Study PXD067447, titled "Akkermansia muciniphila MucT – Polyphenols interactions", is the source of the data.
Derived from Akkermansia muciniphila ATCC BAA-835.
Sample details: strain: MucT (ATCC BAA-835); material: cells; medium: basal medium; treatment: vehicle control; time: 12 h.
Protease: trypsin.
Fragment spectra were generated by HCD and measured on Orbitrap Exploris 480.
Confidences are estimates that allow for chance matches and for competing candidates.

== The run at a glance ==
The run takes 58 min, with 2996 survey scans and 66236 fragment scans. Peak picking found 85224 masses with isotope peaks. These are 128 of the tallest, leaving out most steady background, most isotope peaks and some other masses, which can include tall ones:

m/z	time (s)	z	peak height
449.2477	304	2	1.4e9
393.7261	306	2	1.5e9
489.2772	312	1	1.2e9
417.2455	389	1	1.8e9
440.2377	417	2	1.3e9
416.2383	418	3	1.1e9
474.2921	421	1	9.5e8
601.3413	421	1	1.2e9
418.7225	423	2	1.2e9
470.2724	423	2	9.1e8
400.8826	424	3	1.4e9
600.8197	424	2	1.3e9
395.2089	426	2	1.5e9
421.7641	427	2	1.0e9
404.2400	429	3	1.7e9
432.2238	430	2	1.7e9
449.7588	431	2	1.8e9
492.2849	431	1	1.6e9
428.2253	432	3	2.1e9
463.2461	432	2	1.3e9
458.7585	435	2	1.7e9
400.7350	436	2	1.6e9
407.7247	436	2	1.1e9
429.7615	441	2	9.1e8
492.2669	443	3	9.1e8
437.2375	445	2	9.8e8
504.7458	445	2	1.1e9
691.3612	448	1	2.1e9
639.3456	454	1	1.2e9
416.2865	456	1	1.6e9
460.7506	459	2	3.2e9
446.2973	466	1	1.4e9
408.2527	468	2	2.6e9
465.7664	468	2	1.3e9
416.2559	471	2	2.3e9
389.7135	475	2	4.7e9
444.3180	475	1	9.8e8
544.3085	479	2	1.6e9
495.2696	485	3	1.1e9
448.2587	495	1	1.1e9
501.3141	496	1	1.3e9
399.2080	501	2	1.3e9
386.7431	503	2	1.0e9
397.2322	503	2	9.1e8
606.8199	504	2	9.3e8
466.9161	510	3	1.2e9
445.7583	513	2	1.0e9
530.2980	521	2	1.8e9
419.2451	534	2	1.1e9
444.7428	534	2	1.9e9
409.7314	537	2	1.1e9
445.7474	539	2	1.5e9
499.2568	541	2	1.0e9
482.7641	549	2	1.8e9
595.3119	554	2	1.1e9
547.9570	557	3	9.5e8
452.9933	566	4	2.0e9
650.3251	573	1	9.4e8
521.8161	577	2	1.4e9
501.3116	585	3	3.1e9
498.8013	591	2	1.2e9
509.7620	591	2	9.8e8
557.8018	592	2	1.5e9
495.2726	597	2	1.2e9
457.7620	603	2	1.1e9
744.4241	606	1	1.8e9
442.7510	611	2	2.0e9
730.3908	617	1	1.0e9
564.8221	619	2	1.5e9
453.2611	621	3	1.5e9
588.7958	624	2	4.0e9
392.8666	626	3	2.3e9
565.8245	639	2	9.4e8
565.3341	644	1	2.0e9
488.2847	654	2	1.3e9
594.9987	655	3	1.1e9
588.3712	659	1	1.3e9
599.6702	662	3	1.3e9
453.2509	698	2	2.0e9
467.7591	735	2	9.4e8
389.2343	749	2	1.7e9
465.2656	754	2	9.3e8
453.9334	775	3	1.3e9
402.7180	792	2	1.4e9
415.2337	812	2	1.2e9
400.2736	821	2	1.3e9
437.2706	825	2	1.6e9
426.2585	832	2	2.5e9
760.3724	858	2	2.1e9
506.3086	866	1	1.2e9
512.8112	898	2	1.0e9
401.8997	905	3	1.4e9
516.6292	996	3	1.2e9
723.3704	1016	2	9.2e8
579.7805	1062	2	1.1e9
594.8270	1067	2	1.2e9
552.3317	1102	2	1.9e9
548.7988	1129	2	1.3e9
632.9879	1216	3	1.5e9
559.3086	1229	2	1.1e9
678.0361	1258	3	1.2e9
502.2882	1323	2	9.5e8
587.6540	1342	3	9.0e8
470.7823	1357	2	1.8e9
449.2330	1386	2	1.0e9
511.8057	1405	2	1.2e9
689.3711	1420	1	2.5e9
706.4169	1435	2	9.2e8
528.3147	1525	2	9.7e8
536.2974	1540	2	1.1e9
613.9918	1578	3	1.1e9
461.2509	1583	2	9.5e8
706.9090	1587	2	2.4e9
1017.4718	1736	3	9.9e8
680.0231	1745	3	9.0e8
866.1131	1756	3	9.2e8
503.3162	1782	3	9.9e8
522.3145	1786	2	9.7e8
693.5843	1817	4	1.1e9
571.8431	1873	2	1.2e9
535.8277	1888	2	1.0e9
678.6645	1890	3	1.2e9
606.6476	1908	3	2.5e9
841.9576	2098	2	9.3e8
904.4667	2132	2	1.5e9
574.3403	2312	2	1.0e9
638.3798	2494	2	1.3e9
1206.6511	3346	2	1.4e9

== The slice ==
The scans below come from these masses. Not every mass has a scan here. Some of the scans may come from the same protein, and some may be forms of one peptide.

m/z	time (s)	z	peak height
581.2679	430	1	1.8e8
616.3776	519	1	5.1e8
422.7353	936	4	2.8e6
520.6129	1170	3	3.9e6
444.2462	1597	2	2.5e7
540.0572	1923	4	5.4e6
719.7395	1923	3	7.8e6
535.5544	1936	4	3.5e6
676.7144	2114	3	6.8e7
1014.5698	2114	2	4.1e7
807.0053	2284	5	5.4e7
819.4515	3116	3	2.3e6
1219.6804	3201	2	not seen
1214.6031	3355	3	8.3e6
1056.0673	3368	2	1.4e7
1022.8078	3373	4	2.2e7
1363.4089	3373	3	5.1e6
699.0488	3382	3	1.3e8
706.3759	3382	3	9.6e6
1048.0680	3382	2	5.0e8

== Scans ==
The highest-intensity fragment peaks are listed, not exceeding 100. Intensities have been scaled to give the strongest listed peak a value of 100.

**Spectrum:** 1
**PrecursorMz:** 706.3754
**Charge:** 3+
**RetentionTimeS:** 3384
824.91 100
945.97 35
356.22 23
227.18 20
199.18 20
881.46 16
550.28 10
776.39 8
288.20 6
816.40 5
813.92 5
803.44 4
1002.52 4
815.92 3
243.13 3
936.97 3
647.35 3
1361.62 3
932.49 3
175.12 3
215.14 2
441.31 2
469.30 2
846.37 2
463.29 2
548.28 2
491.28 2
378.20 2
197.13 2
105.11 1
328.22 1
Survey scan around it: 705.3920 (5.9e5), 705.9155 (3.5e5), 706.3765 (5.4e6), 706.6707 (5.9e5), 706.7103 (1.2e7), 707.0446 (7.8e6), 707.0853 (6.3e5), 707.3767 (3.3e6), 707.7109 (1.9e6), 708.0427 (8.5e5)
Matched peaks: none
Proposed peptide: no peptide assigned

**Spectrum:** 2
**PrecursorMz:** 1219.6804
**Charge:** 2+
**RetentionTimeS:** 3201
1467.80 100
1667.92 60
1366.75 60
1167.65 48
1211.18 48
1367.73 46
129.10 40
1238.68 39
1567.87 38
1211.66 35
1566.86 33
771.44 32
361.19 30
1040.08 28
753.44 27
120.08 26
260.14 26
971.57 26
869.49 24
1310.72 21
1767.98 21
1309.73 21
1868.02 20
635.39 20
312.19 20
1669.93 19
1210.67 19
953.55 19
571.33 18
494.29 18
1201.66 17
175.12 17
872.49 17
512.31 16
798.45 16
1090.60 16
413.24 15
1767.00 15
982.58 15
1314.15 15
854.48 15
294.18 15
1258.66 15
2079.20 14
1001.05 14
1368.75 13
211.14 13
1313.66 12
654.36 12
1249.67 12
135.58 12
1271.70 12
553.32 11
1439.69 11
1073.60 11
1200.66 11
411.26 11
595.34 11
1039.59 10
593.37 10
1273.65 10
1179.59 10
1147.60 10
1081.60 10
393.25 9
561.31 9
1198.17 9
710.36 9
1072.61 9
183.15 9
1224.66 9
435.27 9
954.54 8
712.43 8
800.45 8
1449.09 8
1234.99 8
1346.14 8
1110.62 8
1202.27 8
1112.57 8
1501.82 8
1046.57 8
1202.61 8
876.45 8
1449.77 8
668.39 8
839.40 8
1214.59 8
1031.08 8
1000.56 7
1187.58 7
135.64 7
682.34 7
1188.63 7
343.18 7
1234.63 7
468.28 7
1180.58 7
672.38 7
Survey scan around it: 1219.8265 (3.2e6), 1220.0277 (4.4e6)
Matched peaks: 120.08 is imm F, 175.12 is y1, 183.15 is internal PI-CO, 211.14 is internal PI, 260.14 is b2, 294.18 is internal TPI-H2O, 312.19 is internal TPI, 343.18 is b3-H2O, 361.19 is b3, 411.26 is internal PITV, 413.24 is internal TPIT, 435.27 is y3, 512.31 is internal PITVT, 553.32 is b5-H2O, 571.33 is b5, 635.39 is y5, 654.36 is b6-H2O, 672.38 is b6, 753.44 is b7-H2O, 771.44 is b7, 798.45 is y6, 854.48 is b8-H2O, 869.49 is y7, 872.49 is b8, 953.55 is b9-H2O, 954.54 is b9-NH3, 971.57 is b9, 982.58 is y8, 1031.08 is y20-NH3(2+), 1039.59 is y20(2+), 1072.61 is b10, 1081.60 is y21-NH3(2+), 1110.62 is y9, 1167.65 is y10, 1200.66 is b12, 1210.67 is prec-H2O(2+), 1211.18 is prec-NH3(2+), 1238.68 is y11, 1271.70 is b13, 1309.73 is y12, 1310.72 is b14-H2O, 1366.75 is y13, 1449.77 is y14-H2O, 1467.80 is y14, 1566.86 is y15, 1567.87 is y15 isotope, 1667.92 is y16, 1767.00 is y17, 1868.02 is y18
Proposed peptide: MKTPITVTVTGAAGQIAYSLLFR
Confidence: 0.99
Alternative assignments: -
Source protein: Malate dehydrogenase (mdh, B2UKY5)

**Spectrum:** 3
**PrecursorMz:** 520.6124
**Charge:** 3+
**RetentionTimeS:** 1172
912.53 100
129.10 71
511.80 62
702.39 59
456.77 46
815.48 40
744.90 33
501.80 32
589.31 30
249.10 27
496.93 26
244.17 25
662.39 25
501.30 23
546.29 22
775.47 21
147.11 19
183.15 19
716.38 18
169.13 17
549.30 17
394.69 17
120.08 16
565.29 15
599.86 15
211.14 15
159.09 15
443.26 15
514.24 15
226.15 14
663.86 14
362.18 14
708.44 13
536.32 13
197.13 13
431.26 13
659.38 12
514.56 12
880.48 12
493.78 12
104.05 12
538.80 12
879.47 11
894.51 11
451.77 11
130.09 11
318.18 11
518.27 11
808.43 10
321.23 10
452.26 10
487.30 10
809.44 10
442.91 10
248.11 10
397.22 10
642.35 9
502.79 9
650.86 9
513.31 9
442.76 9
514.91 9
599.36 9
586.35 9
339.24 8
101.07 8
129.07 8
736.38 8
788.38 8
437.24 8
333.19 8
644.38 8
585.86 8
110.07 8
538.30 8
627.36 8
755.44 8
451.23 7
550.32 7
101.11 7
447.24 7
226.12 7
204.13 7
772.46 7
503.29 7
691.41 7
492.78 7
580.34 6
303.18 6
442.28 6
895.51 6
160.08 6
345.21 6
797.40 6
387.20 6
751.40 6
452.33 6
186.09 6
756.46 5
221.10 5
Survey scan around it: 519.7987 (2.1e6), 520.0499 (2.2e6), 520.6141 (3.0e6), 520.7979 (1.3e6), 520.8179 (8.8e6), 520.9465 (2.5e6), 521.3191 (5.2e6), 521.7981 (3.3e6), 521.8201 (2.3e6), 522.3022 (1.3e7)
Matched peaks: 101.07 is a2, 101.11 is imm K, 104.05 is imm M, 129.07 is b2, 129.10 is y1-H2O, 130.09 is y1-NH3, 147.11 is y1, 204.13 is y2, 318.18 is y3, 394.69 is b7(2+), 431.26 is y4, 451.23 is b8(2+), 496.93 is y13(3+), 546.29 is y5, 565.29 is b10(2+), 586.35 is y10(2+), 642.35 is y6-NH3, 650.86 is y11(2+), 659.38 is y6, 716.38 is y12(2+), 736.38 is y13-NH3(2+), 744.90 is y13(2+), 772.46 is y7, 788.38 is b7
Proposed peptide: AGMERKDLLDINGK
Confidence: 0.99
Alternative assignments: -
Source protein: Malate dehydrogenase (mdh, B2UKY5)
Probable co-eluting peptide: KPIIAANWK, 2+, precursor 520.82. Ions: 226.15 is b2, 333.19 is y2, 339.24 is b3, 447.24 is y3, 518.27 is y4, 589.31 is y5, 702.39 is y6, 708.44 is b7, 815.48 is y7, 912.53 is y8

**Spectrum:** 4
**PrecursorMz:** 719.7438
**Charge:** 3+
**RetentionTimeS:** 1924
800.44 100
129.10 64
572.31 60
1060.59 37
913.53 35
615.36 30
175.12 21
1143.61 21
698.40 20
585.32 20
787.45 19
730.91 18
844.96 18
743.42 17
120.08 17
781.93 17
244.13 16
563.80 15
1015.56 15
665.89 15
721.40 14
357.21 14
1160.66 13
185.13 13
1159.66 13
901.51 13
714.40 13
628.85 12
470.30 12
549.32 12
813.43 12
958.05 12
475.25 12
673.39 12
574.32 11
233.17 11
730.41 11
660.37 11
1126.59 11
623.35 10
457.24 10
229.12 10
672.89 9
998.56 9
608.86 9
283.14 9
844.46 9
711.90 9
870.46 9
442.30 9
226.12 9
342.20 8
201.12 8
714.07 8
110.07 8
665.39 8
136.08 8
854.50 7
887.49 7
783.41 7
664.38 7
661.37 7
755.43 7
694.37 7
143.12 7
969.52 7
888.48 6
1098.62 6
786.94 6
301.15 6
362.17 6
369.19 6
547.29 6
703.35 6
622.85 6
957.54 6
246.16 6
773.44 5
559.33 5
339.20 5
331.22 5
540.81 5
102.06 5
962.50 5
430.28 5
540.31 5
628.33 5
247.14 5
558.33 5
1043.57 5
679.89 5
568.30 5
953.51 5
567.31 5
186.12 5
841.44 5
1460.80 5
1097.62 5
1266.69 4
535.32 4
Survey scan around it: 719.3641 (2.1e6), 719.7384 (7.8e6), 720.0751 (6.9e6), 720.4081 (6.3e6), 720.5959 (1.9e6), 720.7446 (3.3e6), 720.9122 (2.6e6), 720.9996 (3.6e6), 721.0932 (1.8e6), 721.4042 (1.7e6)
Matched peaks: 120.08 is imm F, 175.12 is y1, 185.13 is internal AI, 186.12 is internal GK, 201.12 is internal DL-CO, 226.12 is b2-H2O, 229.12 is internal DL, 244.13 is b2, 246.16 is y2, 247.14 is internal VF, 301.15 is internal N[Deamidated]GK, 339.20 is b3-H2O, 342.20 is internal DLL, 357.21 is b3, 430.28 is y4, 442.30 is a4, 470.30 is b4, 540.31 is b10-H2O(2+), 540.81 is b10-NH3(2+), 549.32 is b10(2+), 558.33 is y5, 567.31 is b5-H2O, 568.30 is b5-NH3, 585.32 is b5, 615.36 is y6, 622.85 is b11(2+), 664.38 is y13-NH3(2+), 672.89 is y13(2+), 673.39 is y13(2+) isotope, 698.40 is b6, 714.07 is prec-NH3(3+), 730.41 is y14(2+), 730.91 is y14(2+) isotope, 743.42 is y7, 783.41 is y8-NH3, 786.94 is y15(2+), 800.44 is y8, 813.43 is b7, 844.46 is y16(2+), 844.96 is y16(2+) isotope, 870.46 is b8, 913.53 is y9, 957.54 is y18(2+), 958.05 is y18(2+) isotope, 998.56 is b9, 1043.57 is y10-NH3, 1060.59 is y10, 1097.62 is b10, 1159.66 is y11, 1160.66 is y11 isotope
Proposed peptide: KDLLDIN[Deamidated]GKVFIGQGQAIAR
Confidence: 0.99
Alternative assignments: -
Source protein: Malate dehydrogenase (mdh, B2UKY5)

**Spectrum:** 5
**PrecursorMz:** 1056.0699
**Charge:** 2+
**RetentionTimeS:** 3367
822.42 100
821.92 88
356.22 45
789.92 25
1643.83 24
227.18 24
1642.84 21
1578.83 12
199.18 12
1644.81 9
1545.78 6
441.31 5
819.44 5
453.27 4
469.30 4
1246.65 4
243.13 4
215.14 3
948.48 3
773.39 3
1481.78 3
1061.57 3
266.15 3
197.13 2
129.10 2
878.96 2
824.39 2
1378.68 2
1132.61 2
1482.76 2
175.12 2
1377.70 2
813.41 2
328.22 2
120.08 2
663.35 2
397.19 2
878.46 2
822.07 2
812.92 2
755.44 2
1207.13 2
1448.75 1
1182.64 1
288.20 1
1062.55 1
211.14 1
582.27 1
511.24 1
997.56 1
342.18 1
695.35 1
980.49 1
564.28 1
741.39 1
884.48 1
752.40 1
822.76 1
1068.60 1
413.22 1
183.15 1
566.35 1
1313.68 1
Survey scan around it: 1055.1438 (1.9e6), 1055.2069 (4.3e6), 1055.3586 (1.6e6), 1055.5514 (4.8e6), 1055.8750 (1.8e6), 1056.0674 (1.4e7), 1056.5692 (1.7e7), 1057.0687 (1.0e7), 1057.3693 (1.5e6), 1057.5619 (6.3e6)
Matched peaks: 175.12 is y1, 183.15 is internal IP-CO, 199.18 is a2, 211.14 is internal IP, 215.14 is internal LE-CO, 227.18 is b2, 243.13 is internal LE, 266.15 is internal PPA, 288.20 is y2, 328.22 is a3, 356.22 is b3, 397.19 is internal PPAM, 441.31 is a4, 453.27 is internal LEIP, 469.30 is b4, 511.24 is internal PPAMN, 564.28 is y4, 566.35 is b5, 582.27 is internal PPAMNA, 663.35 is y5, 741.39 is y14-CH4SO(2+), 755.44 is y7-CH4SO, 773.39 is y14(2+), 789.92 is y15-CH4SO(2+), 812.92 is y15-H2O(2+), 813.41 is y15-NH3(2+), 819.44 is y7, 821.92 is y15(2+), 822.42 is y15(2+) isotope, 878.46 is y16(2+), 878.96 is y16(2+) isotope, 884.48 is y8-CH4SO, 948.48 is y8, 1061.57 is y9, 1068.60 is y10-CH4SO, 1182.64 is y11-CH4SO, 1246.65 is y11, 1481.78 is y14-CH4SO, 1545.78 is y14, 1578.83 is y15-CH4SO, 1642.84 is y15, 1643.83 is y15 isotope
Proposed peptide: LLEIPPAMNALEGVVM[Oxidation]ELR
Confidence: 0.99
Alternative assignments: -
Source protein: Malate dehydrogenase (mdh, B2UKY5)

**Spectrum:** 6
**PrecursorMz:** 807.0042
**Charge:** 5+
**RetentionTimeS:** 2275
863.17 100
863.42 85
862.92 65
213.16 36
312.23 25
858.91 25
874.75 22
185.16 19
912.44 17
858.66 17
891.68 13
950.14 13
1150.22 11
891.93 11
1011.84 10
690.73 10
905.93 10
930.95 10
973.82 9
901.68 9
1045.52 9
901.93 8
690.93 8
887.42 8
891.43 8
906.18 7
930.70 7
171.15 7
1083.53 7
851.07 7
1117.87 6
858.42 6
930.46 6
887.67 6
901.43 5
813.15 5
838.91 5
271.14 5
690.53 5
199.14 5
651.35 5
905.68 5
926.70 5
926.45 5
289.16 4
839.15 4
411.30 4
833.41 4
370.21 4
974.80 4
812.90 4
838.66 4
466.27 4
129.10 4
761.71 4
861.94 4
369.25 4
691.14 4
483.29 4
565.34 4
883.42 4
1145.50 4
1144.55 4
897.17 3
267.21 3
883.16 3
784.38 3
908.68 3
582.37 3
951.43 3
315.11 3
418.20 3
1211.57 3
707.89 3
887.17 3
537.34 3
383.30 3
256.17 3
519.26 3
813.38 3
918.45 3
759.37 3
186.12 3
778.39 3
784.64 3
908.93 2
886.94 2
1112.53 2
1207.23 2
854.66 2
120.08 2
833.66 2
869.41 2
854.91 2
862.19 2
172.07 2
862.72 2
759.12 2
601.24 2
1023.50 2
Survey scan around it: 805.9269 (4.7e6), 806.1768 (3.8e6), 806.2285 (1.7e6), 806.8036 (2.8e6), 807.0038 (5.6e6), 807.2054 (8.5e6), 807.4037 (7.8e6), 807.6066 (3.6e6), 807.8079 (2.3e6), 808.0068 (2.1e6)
Matched peaks: 120.08 is imm F, 185.16 is a2, 213.16 is b2, 256.17 is internal VVG, 271.14 is internal VGN, 289.16 is y2, 312.23 is b3, 315.11 is internal NPC, 369.25 is internal LVVG, 370.21 is internal VVGN, 383.30 is a4, 411.30 is b4, 418.20 is y3, 519.26 is y12(3+), 565.34 is b6-NH3, 582.37 is b6, 601.24 is internal PCNTNA, 761.71 is y20(3+), 778.39 is y12(2+), 851.07 is y22(3+), 874.75 is y23(3+), 912.44 is y24(3+), 950.14 is y25(3+), 973.82 is y26(3+), 1011.84 is y27(3+), 1045.52 is y28(3+), 1083.53 is y29(3+), 1117.87 is y30(3+), 1150.22 is y31(3+), 1207.23 is y33(3+)
Proposed peptide: VLVVGNPCNTNALIAMHNASGVPSDRFFAMTRLDENR with an M+1 precursor
Confidence: 0.70
Alternative assignments: VLVVGNPCNTN[Deamidated]ALIAMHNASGVPSDRFFAMTRLDENR (confidence 0.05); VLVVGNPCN[Deamidated]TNALIAMHNASGVPSDRFFAMTRLDENR (confidence 0.05)
The 1 Da shift has two readings: isotope or deamidation.
Source protein: Malate dehydrogenase (mdh, B2UKY5)

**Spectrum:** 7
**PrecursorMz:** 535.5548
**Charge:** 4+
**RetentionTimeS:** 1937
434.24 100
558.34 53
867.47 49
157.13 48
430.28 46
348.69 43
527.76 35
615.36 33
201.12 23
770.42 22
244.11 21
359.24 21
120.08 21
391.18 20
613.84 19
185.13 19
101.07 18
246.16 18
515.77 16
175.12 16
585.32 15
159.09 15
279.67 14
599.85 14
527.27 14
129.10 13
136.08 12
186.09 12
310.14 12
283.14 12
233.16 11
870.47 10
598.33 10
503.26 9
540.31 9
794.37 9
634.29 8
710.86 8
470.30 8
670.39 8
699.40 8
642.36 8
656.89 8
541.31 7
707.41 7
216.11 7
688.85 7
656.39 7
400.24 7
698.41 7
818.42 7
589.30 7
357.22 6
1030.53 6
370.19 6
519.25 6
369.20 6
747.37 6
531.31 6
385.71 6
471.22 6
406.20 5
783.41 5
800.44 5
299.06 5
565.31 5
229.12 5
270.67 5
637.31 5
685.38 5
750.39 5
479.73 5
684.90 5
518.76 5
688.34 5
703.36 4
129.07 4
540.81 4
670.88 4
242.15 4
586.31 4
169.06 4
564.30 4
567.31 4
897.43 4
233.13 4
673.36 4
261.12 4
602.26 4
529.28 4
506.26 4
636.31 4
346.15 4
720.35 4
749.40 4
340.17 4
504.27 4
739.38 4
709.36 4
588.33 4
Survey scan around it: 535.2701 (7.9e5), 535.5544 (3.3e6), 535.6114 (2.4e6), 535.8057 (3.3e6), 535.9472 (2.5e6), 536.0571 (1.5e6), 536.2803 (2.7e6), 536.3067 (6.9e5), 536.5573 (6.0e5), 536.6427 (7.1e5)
Against scan 4, the neutral mass is about 18.02 Da lighter. Recurring here: scan 4's b5, b6, y1, y2, y4, y5, y6 and y8. Moved by the same mass, divided by the ion's charge: that scan's b10(2+) to 540.31, b11(2+) to 613.84.
Matched peaks: 101.07 is imm Q, 120.08 is imm F, 175.12 is y1, 246.16 is y2, 279.67 is y5(2+), 283.14 is internal N[Ammonia-loss]GK, 357.22 is b3, 359.24 is y3, 430.28 is y4, 470.30 is b4, 531.31 is prec-NH3(4+), 540.31 is b10(2+), 541.31 is y5-NH3, 558.34 is y5, 567.31 is b5-H2O, 585.32 is b5, 598.33 is y6-NH3, 613.84 is b11(2+), 615.36 is y6, 670.39 is b12(2+), 698.41 is b6, 783.41 is y8-NH3, 800.44 is y8
Proposed peptide: KDLLDIN[Ammonia-loss]GKVFIGQGQAIAR
Confidence: 0.70
Alternative assignments: -
Source protein: Malate dehydrogenase (mdh, B2UKY5), if the peptide is right

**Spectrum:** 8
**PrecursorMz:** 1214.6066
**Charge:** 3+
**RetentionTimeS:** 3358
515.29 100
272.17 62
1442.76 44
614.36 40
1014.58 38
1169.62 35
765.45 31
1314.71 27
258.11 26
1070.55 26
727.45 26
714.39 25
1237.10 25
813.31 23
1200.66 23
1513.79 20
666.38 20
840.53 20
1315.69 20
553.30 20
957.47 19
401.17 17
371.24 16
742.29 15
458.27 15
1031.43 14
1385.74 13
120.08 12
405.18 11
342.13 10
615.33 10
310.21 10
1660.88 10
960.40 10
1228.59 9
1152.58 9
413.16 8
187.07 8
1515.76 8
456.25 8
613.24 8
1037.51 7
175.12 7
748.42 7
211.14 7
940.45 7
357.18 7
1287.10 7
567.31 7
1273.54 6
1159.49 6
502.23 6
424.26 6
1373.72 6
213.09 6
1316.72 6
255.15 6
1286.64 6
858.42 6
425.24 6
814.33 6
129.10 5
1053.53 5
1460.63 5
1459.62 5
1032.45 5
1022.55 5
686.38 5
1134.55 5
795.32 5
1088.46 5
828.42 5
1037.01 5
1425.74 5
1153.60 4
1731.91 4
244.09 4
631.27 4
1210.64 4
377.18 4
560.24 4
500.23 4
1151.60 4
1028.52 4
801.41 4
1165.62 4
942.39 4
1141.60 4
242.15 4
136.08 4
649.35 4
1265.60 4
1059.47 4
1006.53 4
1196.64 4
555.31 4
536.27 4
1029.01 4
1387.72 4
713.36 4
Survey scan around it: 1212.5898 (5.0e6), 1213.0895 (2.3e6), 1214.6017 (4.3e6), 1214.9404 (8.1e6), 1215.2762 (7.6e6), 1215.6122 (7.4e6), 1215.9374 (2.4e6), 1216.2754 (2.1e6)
Matched peaks: 120.08 is imm F, 175.12 is y1, 187.07 is b2, 211.14 is internal PL, 213.09 is internal DP, 244.09 is internal NE, 255.15 is y2-NH3, 258.11 is b3, 272.17 is y2, 310.21 is internal PLV, 342.13 is internal PDE, 357.18 is internal NEI, 371.24 is y3, 377.18 is a4, 401.17 is internal PTSD, 405.18 is b4, 413.16 is internal PDEA, 424.26 is internal PLVN, 456.25 is internal LVNE, 458.27 is y4, 502.23 is b5, 515.29 is y5, 553.30 is internal PLVNE, 560.24 is internal PDEAF, 614.36 is y6, 666.38 is internal PLVNEI, 714.39 is b7, 727.45 is y7, 828.42 is b8, 840.53 is y8, 940.45 is b9-NH3, 957.47 is b9, 1014.58 is y9, 1037.01 is y19(2+), 1037.51 is y19(2+) isotope, 1053.53 is b10-NH3, 1070.55 is b10, 1151.60 is b11-H2O, 1152.58 is y32(3+), 1169.62 is b11, 1200.66 is y10, 1228.59 is y23-NH3(2+), 1237.10 is y23(2+), 1286.64 is y24(2+), 1314.71 is y11, 1385.74 is y12, 1425.74 is y13-NH3, 1442.76 is y13, 1513.79 is y14, 1660.88 is y15, 1731.91 is y16
Proposed peptide: DAAFPLVNEIVPTSDPDEAFAGANWC[Propionamide]LLVGSVPR
Confidence: 0.90
Alternative assignments: -
Source protein: Malate dehydrogenase (mdh, B2UKY5)

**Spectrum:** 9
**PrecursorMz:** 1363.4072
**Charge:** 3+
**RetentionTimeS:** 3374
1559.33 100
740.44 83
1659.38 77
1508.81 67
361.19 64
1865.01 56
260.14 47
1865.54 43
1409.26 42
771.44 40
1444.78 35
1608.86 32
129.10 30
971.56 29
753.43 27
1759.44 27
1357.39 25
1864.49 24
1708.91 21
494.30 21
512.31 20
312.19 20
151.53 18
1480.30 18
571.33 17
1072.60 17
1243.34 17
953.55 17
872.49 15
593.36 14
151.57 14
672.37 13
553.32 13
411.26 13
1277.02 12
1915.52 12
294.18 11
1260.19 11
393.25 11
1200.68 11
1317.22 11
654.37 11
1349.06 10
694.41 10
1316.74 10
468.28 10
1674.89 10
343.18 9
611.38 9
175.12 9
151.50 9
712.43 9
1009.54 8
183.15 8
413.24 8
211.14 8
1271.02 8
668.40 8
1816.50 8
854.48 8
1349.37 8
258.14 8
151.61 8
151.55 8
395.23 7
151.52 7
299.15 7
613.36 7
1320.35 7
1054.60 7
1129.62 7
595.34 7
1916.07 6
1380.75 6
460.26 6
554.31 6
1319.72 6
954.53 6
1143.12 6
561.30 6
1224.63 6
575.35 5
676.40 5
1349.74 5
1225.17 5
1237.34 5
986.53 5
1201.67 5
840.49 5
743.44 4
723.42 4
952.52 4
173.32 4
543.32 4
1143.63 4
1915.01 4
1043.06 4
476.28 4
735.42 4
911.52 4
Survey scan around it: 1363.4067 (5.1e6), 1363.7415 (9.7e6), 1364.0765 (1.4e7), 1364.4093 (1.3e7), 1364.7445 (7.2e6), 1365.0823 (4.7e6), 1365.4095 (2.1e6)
Compared with scan 2, the neutral mass is about 1649.85 Da heavier. Recurring here: that scan's b5, b6, b7, b8, b9, b10, b12 and y1. Moved by the same mass, divided by the ion's charge: scan 2's y20(2+) to 1864.49 (y36(2+) here).
Matched peaks: 175.12 is y1, 183.15 is internal PI-CO, 211.14 is internal PI, 258.14 is internal VTG, 260.14 is b2, 294.18 is internal TPI-H2O, 312.19 is internal TPI, 343.18 is b3-H2O, 361.19 is b3, 411.26 is internal PITV, 413.24 is internal TPIT, 512.31 is internal PITVT, 553.32 is b5-H2O, 554.31 is b5-NH3, 571.33 is b5, 611.38 is internal PITVTV, 654.37 is b6-H2O, 672.37 is b6, 723.42 is y6-NH3, 740.44 is y6, 753.43 is b7-H2O, 771.44 is b7, 854.48 is b8-H2O, 872.49 is b8, 952.52 is y8, 953.55 is b9-H2O, 954.53 is b9-NH3, 971.56 is b9, 986.53 is y18(2+), 1009.54 is y9, 1043.06 is y19(2+), 1054.60 is b10-H2O, 1072.60 is b10, 1129.62 is b11, 1143.12 is y21(2+), 1200.68 is b12, 1201.67 is b23-H2O(2+), 1243.34 is y36(3+), 1260.19 is y23(2+), 1277.02 is y37(3+), 1319.72 is y38(3+), 1357.39 is prec-H2O(3+), 1380.75 is y25(2+), 1409.26 is y26(2+), 1444.78 is y27(2+), 1480.30 is y28(2+), 1508.81 is y29(2+), 1559.33 is y30(2+), 1608.86 is y31(2+), 1659.38 is y32(2+), 1674.89 is b33(2+), 1708.91 is y33(2+), 1759.44 is y34(2+), 1864.49 is y36(2+), 1915.01 is y37(2+), 1915.52 is y37(2+) isotope
Proposed peptide: MKTPITVTVTGAAGQIAYSLLFRIASGSMLGPDQPINLR
Confidence: 0.99
Alternative assignments: -
Source protein: Malate dehydrogenase (mdh, B2UKY5)

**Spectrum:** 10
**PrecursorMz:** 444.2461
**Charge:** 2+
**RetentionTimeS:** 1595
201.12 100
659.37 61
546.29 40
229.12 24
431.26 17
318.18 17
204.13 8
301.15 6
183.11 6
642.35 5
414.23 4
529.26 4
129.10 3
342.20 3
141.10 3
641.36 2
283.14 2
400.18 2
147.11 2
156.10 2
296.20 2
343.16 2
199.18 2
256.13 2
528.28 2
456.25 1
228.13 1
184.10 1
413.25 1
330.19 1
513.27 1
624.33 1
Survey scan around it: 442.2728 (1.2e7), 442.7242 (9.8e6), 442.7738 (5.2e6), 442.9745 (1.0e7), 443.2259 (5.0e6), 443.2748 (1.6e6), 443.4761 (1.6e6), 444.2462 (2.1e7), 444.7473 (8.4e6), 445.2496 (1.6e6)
Compared with scan 3, this peptide measures about 672.34 Da lighter. The peaks in common include that scan's y1, y2, y3, y4, y5 and y6.
Matched peaks: 129.10 is y1-H2O, 147.11 is y1, 201.12 is a2, 204.13 is y2, 228.13 is internal IN, 229.12 is b2, 301.15 is y3-NH3, 318.18 is y3, 330.19 is y6(2+), 342.20 is b3, 343.16 is internal DIN, 400.18 is internal DING, 413.25 is y4-H2O, 414.23 is y4-NH3, 431.26 is y4, 456.25 is internal LDIN, 528.28 is y5-H2O, 529.26 is y5-NH3, 546.29 is y5, 641.36 is y6-H2O, 642.35 is y6-NH3, 659.37 is y6
Proposed peptide: DLLDINGK
Confidence: 0.99
Alternative assignments: -
Source protein: Malate dehydrogenase (mdh, B2UKY5)

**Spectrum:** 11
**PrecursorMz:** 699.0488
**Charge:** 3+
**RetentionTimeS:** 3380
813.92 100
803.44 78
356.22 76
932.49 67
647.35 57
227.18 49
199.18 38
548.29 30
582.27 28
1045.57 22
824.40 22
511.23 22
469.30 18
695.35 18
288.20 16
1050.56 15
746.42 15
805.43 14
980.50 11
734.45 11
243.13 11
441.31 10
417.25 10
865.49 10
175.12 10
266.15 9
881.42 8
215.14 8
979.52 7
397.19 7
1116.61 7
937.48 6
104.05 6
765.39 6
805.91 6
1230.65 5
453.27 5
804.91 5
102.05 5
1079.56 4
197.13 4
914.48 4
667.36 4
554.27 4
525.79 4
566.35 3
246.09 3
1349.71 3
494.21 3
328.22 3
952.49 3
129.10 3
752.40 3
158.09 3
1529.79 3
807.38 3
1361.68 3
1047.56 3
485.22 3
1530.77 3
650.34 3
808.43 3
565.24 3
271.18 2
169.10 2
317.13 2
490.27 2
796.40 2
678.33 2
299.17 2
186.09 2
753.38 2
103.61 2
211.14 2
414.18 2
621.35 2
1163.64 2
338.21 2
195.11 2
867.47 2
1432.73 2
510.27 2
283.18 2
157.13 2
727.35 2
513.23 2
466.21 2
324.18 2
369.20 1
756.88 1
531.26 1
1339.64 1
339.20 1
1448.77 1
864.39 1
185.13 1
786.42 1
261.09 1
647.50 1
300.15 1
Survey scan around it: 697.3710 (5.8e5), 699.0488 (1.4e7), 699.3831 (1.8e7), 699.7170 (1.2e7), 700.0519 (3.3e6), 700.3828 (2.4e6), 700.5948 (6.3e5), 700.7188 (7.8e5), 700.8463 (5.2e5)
Relative to scan 5, the neutral mass is about 16.00 Da lighter. The peaks in common include that scan's b2, b3, b4, b5, y1 and y2. Moved by the same mass: scan 5's y4 to 548.29, y5 to 647.35, y7 to 803.44, y8 to 932.49, y9 to 1045.57.
Matched peaks: 102.05 is imm E, 104.05 is imm M, 157.13 is internal AL-CO, 158.09 is y1-NH3, 169.10 is internal PA, 175.12 is y1, 185.13 is internal AL, 186.09 is internal NA, 195.11 is internal PP, 199.18 is a2, 211.14 is internal IP, 215.14 is internal LE-CO, 227.18 is b2, 243.13 is internal LE, 246.09 is internal MN, 261.09 is internal ME, 266.15 is internal PPA, 271.18 is y2-NH3, 288.20 is y2, 299.17 is internal NAL, 317.13 is internal AMN, 324.18 is y5(2+), 328.22 is a3, 338.21 is b3-H2O, 356.22 is b3, 397.19 is internal PPAM, 414.18 is internal PAMN, 417.25 is y3, 441.31 is a4, 453.27 is internal LEIP, 469.30 is b4, 485.22 is internal PAMNA, 511.23 is internal PPAMN, 531.26 is y4-NH3, 548.29 is y4, 566.35 is b5, 582.27 is internal PPAMNA, 647.35 is y5, 734.45 is b7, 746.42 is y6, 756.88 is y14-NH3(2+), 765.39 is y14(2+), 786.42 is y7-NH3, 803.44 is y7, 804.91 is y15-H2O(2+), 813.92 is y15(2+), 865.49 is b8, 914.48 is y8-H2O, 932.49 is y8, 979.52 is b9, 1045.57 is y9, 1050.56 is b10, 1116.61 is y10, 1163.64 is b11, 1230.65 is y11, 1349.71 is b13, 1361.68 is y12, 1432.73 is y13, 1448.77 is b14, 1529.79 is y14
Proposed peptide: LLEIPPAMNALEGVVMELR
Confidence: 0.99
Alternative assignments: -
Source protein: Malate dehydrogenase (mdh, B2UKY5)

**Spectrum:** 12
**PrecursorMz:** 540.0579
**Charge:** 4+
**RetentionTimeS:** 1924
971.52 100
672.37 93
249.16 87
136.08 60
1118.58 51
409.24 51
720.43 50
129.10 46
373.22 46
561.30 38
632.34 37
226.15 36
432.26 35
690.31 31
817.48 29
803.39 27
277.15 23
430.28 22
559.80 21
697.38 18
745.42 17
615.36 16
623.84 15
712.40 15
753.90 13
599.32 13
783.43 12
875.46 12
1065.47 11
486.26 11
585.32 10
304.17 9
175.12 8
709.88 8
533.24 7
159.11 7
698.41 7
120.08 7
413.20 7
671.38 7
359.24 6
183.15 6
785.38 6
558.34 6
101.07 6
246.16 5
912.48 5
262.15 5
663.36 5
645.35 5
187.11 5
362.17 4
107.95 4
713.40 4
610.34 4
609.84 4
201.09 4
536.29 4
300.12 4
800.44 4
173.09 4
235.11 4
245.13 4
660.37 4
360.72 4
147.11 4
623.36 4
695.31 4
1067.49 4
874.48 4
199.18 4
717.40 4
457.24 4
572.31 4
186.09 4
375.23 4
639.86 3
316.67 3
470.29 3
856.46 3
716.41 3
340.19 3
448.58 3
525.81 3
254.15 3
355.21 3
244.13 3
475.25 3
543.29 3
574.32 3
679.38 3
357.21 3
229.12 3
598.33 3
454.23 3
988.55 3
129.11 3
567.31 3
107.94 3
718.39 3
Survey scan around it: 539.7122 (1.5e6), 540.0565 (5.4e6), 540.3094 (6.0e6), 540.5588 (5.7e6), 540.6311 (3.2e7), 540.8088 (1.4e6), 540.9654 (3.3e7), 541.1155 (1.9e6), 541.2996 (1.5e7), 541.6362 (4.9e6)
The same neutral mass as scan 4, in a different charge state and at about the same time. Shared peaks include scan 4's b5, b6, y1, y2, y4, y5, y6 and y8.
Matched peaks: 101.07 is imm Q, 120.08 is imm F, 129.11 is imm R, 175.12 is y1, 244.13 is b2, 246.16 is y2, 340.19 is b3-NH3, 357.21 is b3, 359.24 is y3, 430.28 is y4, 470.29 is b4, 558.34 is y5, 567.31 is b5-H2O, 585.32 is b5, 598.33 is y6-NH3, 615.36 is y6, 679.38 is b12(2+), 698.41 is b6, 800.44 is y8
Proposed peptide: KDLLDIN[Deamidated]GKVFIGQGQAIAR
Confidence: 0.75
Alternative assignments: -
Source protein: Malate dehydrogenase (mdh, B2UKY5), if the peptide is right

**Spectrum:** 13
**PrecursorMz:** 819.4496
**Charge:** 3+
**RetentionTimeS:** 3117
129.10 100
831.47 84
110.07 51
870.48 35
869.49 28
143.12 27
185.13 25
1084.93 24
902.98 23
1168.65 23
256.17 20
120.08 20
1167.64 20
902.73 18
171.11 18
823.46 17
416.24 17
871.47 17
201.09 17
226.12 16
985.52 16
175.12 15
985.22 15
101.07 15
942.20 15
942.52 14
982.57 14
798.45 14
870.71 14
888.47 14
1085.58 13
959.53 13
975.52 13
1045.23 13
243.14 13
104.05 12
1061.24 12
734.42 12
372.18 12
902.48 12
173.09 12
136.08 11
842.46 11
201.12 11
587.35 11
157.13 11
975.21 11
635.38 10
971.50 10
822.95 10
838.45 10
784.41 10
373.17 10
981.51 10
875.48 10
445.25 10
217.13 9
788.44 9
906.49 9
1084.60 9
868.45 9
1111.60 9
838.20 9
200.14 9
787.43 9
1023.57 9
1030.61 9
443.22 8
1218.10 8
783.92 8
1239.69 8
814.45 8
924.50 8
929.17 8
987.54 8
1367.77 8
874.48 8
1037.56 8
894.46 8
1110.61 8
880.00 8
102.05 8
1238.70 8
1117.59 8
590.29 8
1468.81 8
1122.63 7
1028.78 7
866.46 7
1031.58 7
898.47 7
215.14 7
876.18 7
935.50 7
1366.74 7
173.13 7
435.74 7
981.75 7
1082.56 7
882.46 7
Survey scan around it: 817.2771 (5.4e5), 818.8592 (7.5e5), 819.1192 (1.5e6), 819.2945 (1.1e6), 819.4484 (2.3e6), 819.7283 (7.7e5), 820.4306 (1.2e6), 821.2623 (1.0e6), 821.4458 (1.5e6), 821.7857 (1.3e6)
Matched peaks: 101.07 is imm Q, 104.05 is imm M, 120.08 is imm F, 136.08 is imm Y, 175.12 is y1, 435.74 is b8-H2O(2+), 635.38 is y5, 783.92 is y15(2+), 787.43 is b7, 788.44 is b7 isotope, 798.45 is y6, 869.49 is y7, 870.48 is b8-H2O, 871.47 is b8-NH3, 875.48 is y17-NH3(2+), 888.47 is b8, 982.57 is y8, 987.54 is b9, 1167.64 is y10, 1168.65 is y10 isotope, 1238.70 is y11, 1239.69 is y11 isotope, 1366.74 is y13
Proposed peptide: M[Oxidation]KTPITVTVTGAAGQIAYSLLFR with an M+2 precursor
Confidence: 0.85
Alternative assignments: -
Source protein: Malate dehydrogenase (mdh, B2UKY5)

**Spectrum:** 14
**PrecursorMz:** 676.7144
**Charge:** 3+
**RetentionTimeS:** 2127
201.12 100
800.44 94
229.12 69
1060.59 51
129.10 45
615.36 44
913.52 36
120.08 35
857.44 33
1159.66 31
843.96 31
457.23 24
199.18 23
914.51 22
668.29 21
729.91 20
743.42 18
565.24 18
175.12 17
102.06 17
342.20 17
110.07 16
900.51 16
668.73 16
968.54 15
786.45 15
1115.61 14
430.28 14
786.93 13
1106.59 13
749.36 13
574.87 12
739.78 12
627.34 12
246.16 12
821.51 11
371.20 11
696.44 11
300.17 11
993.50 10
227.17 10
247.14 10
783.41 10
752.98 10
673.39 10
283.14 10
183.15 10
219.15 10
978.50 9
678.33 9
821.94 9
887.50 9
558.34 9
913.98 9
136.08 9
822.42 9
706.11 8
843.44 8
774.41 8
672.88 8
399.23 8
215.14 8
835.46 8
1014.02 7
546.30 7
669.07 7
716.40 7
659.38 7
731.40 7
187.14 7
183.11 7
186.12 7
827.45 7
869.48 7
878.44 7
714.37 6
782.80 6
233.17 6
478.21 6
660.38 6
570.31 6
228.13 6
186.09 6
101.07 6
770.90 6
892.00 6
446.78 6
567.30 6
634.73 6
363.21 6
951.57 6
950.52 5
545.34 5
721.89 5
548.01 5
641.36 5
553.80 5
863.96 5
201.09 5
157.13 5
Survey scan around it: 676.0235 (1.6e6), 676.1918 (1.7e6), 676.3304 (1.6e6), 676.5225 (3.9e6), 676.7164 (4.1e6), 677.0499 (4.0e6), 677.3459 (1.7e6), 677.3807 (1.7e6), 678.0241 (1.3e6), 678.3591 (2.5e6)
Compared with scan 10, the neutral mass is about 1140.64 Da heavier. Recurring here: scan 10's b2 and b3. Shifted by that mass, divided by the ion's charge: that scan's y6(2+) to 900.51 (y17(2+) here).
Matched peaks: 101.07 is imm Q, 120.08 is imm F, 175.12 is y1, 186.09 is internal GQ, 186.12 is internal GK, 199.18 is internal LL-CO, 201.12 is a2, 219.15 is internal VF-CO, 227.17 is internal LL, 228.13 is internal IN, 229.12 is b2, 246.16 is y2, 247.14 is internal VF, 300.17 is internal NGK, 342.20 is b3, 399.23 is internal NGKV, 430.28 is y4, 457.23 is b4, 558.34 is y5, 570.31 is b5, 615.36 is y6, 729.91 is y14(2+), 743.42 is y7, 783.41 is y8-NH3, 786.45 is y15(2+), 800.44 is y8, 835.46 is b16(2+), 843.96 is y16(2+), 869.48 is b8, 892.00 is b17(2+), 900.51 is y17(2+), 913.52 is y9, 968.54 is b9, 1060.59 is y10, 1115.61 is b10, 1159.66 is y11
Proposed peptide: DLLDINGKVFIGQGQAIAR
Confidence: 0.99
Alternative assignments: -
Source protein: Malate dehydrogenase (mdh, B2UKY5)

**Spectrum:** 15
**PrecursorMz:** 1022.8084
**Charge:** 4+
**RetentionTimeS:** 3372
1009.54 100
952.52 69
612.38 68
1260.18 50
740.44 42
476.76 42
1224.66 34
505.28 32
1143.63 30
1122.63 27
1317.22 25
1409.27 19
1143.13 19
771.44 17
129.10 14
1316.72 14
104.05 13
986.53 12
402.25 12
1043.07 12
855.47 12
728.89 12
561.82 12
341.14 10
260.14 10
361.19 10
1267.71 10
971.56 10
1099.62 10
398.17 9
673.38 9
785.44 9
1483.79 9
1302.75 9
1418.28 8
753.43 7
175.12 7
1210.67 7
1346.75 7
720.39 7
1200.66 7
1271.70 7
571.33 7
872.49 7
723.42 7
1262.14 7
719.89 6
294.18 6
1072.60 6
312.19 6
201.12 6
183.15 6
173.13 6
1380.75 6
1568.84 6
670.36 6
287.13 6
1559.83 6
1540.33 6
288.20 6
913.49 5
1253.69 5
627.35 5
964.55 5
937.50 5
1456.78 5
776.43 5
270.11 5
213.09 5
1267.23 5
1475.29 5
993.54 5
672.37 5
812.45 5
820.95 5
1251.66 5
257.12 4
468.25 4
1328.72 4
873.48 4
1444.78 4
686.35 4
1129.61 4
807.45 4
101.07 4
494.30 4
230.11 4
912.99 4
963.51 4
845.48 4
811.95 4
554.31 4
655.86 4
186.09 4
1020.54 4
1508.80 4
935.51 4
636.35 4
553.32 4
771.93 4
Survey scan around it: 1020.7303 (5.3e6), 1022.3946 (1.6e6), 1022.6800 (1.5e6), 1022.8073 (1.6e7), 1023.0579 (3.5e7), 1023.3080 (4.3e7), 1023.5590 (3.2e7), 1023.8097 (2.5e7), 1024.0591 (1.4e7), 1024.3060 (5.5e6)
The same neutral mass as scan 9, in a different charge state and at about the same time. Recurring here: that scan's y18(2+), y19(2+), y21(2+), y23(2+), y25(2+), y26(2+), y27(2+) and y29(2+).
Matched peaks: 101.07 is imm Q, 104.05 is imm M, 173.13 is internal TV-CO, 175.12 is y1, 186.09 is internal GQ, 201.12 is internal TV, 213.09 is internal PD, 230.11 is internal TGA, 257.12 is internal AGQ, 260.14 is b2, 270.11 is internal GPD, 288.20 is y2, 294.18 is internal TPI-H2O, 312.19 is internal TPI, 341.14 is internal PDQ, 361.19 is b3, 398.17 is internal GPDQ, 402.25 is y3, 468.25 is y8-NH3(2+), 476.76 is y8(2+), 505.28 is y9(2+), 553.32 is b5-H2O, 554.31 is b5-NH3, 561.82 is y10(2+), 571.33 is b5, 612.38 is y5, 636.35 is b13(2+), 655.86 is b14-H2O(2+), 672.37 is b6, 719.89 is b15-H2O(2+), 720.39 is b15-NH3(2+), 723.42 is y6-NH3, 728.89 is b15(2+), 740.44 is y6, 753.43 is b7-H2O, 771.44 is b7, 776.43 is b16-H2O(2+), 785.44 is b16(2+), 807.45 is b23(3+), 811.95 is b17-H2O(2+), 812.45 is b17-NH3(2+), 820.95 is b17(2+), 855.47 is y7, 872.49 is b8, 912.99 is y17(2+), 913.49 is y17(2+) isotope, 935.51 is y8-NH3, 952.52 is y8, 963.51 is y27(3+), 971.56 is b9, 986.53 is y18(2+), 993.54 is b20-H2O(2+), 1009.54 is y9, 1043.07 is y19(2+), 1072.60 is b10, 1099.62 is y20(2+), 1122.63 is y10, 1143.13 is y21(2+), 1143.63 is y21(2+) isotope, 1200.66 is b12, 1210.67 is b23(2+), 1224.66 is y22(2+), 1251.66 is y23-NH3(2+), 1260.18 is y23(2+), 1267.23 is b24(2+), 1271.70 is b13, 1316.72 is y24(2+), 1317.22 is y24(2+) isotope, 1328.72 is b14, 1380.75 is y25(2+), 1409.27 is y26(2+), 1418.28 is b28(2+), 1444.78 is y27(2+), 1456.78 is b15, 1475.29 is b29-NH3(2+), 1483.79 is b29(2+), 1508.80 is y29(2+), 1540.33 is b30(2+), 1559.83 is b31-H2O(2+), 1568.84 is b31(2+)
Proposed peptide: MKTPITVTVTGAAGQIAYSLLFRIASGSMLGPDQPINLR
Confidence: 0.98
Alternative assignments: -
Source protein: Malate dehydrogenase (mdh, B2UKY5)

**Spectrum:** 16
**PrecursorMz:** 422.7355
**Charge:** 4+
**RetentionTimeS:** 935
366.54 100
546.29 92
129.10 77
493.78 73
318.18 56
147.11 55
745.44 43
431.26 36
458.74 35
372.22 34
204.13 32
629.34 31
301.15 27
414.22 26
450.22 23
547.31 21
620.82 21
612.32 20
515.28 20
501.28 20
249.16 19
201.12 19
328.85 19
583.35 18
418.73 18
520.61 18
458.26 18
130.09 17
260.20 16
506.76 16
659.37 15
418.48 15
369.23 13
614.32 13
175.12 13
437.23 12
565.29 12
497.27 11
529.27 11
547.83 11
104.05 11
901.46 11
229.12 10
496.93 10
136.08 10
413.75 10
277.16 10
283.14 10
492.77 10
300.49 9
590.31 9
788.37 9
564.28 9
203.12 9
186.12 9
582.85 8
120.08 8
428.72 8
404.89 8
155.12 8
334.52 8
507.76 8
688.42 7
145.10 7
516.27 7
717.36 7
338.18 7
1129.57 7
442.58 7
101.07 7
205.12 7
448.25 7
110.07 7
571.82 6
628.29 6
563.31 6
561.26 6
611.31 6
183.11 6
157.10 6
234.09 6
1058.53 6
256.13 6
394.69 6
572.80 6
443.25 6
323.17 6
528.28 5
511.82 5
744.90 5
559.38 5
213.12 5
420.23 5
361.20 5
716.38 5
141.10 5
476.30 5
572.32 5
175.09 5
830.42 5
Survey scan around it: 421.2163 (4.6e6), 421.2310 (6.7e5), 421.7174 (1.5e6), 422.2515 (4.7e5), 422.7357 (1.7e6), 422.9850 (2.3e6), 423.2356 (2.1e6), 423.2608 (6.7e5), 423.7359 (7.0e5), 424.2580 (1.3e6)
Against scan 3, this peptide measures about 128.10 Da heavier. Recurring here: scan 3's y2, y3, y4, y5, y6, y12(2+), y13(2+) and y13(3+). Shifted by that mass, divided by the ion's charge: scan 3's b7(2+) to 458.74 (b8(2+) here), b8(2+) to 515.28 (b9(2+) here), b10(2+) to 629.34 (b11(2+) here).
Matched peaks: 104.05 is imm M, 120.08 is b3-H2O(2+), 129.10 is y1-H2O, 130.09 is y1-NH3, 147.11 is y1, 183.11 is b2-NH3, 186.12 is y2-H2O, 204.13 is y2, 301.15 is y3-NH3, 318.18 is y3, 418.48 is prec-NH3(4+), 418.73 is prec-NH3(4+) isotope, 431.26 is y4, 450.22 is b8-NH3(2+), 458.74 is b8(2+), 496.93 is y13(3+), 497.27 is y13(3+) isotope, 506.76 is b9-NH3(2+), 515.28 is b9(2+), 520.61 is y14(3+), 528.28 is y5-H2O, 529.27 is y5-NH3, 546.29 is y5, 563.31 is b10-NH3(2+), 571.82 is b10(2+), 620.82 is b11-NH3(2+), 629.34 is b11(2+), 659.37 is y6, 716.38 is y12(2+), 744.90 is y13(2+)
Proposed peptide: KAGMERKDLLDINGK
Confidence: 0.99
Alternative assignments: -
Source protein: Malate dehydrogenase (mdh, B2UKY5)

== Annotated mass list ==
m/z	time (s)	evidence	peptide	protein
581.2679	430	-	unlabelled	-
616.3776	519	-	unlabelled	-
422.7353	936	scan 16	KAGMERKDLLDINGK	mdh
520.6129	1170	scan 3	AGMERKDLLDINGK	mdh
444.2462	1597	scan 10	DLLDINGK	mdh
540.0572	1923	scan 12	KDLLDIN[Deamidated]GKVFIGQGQAIAR (uncertain)	mdh, if the peptide is right
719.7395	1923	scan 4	KDLLDIN[Deamidated]GKVFIGQGQAIAR	mdh
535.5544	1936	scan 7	KDLLDIN[Ammonia-loss]GKVFIGQGQAIAR (uncertain)	mdh, if the peptide is right
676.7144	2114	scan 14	DLLDINGKVFIGQGQAIAR	mdh
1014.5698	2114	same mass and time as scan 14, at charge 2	DLLDINGKVFIGQGQAIAR	mdh
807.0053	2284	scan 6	VLVVGNPCNTNALIAMHNASGVPSDRFFAMTRLDENR with an M+1 precursor (uncertain)	mdh
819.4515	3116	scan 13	M[Oxidation]KTPITVTVTGAAGQIAYSLLFR with an M+2 precursor	mdh
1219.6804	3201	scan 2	MKTPITVTVTGAAGQIAYSLLFR	mdh
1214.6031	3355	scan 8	DAAFPLVNEIVPTSDPDEAFAGANWC[Propionamide]LLVGSVPR	mdh
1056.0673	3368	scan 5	LLEIPPAMNALEGVVM[Oxidation]ELR	mdh
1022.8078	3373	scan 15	MKTPITVTVTGAAGQIAYSLLFRIASGSMLGPDQPINLR	mdh
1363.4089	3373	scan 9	MKTPITVTVTGAAGQIAYSLLFRIASGSMLGPDQPINLR	mdh
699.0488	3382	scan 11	LLEIPPAMNALEGVVMELR	mdh
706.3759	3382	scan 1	unlabelled	-
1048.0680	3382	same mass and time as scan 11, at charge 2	LLEIPPAMNALEGVVMELR	mdh

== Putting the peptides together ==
- Scans 2, 3, 4, 5, 6, 8, 9, 10, 11, 13, 14, 15 and 16: 10 peptides of Malate dehydrogenase (mdh, B2UKY5). These scans cover residues 1-118 and 126-162 of its 329 residues. Scans 7 and 12 may belong here too.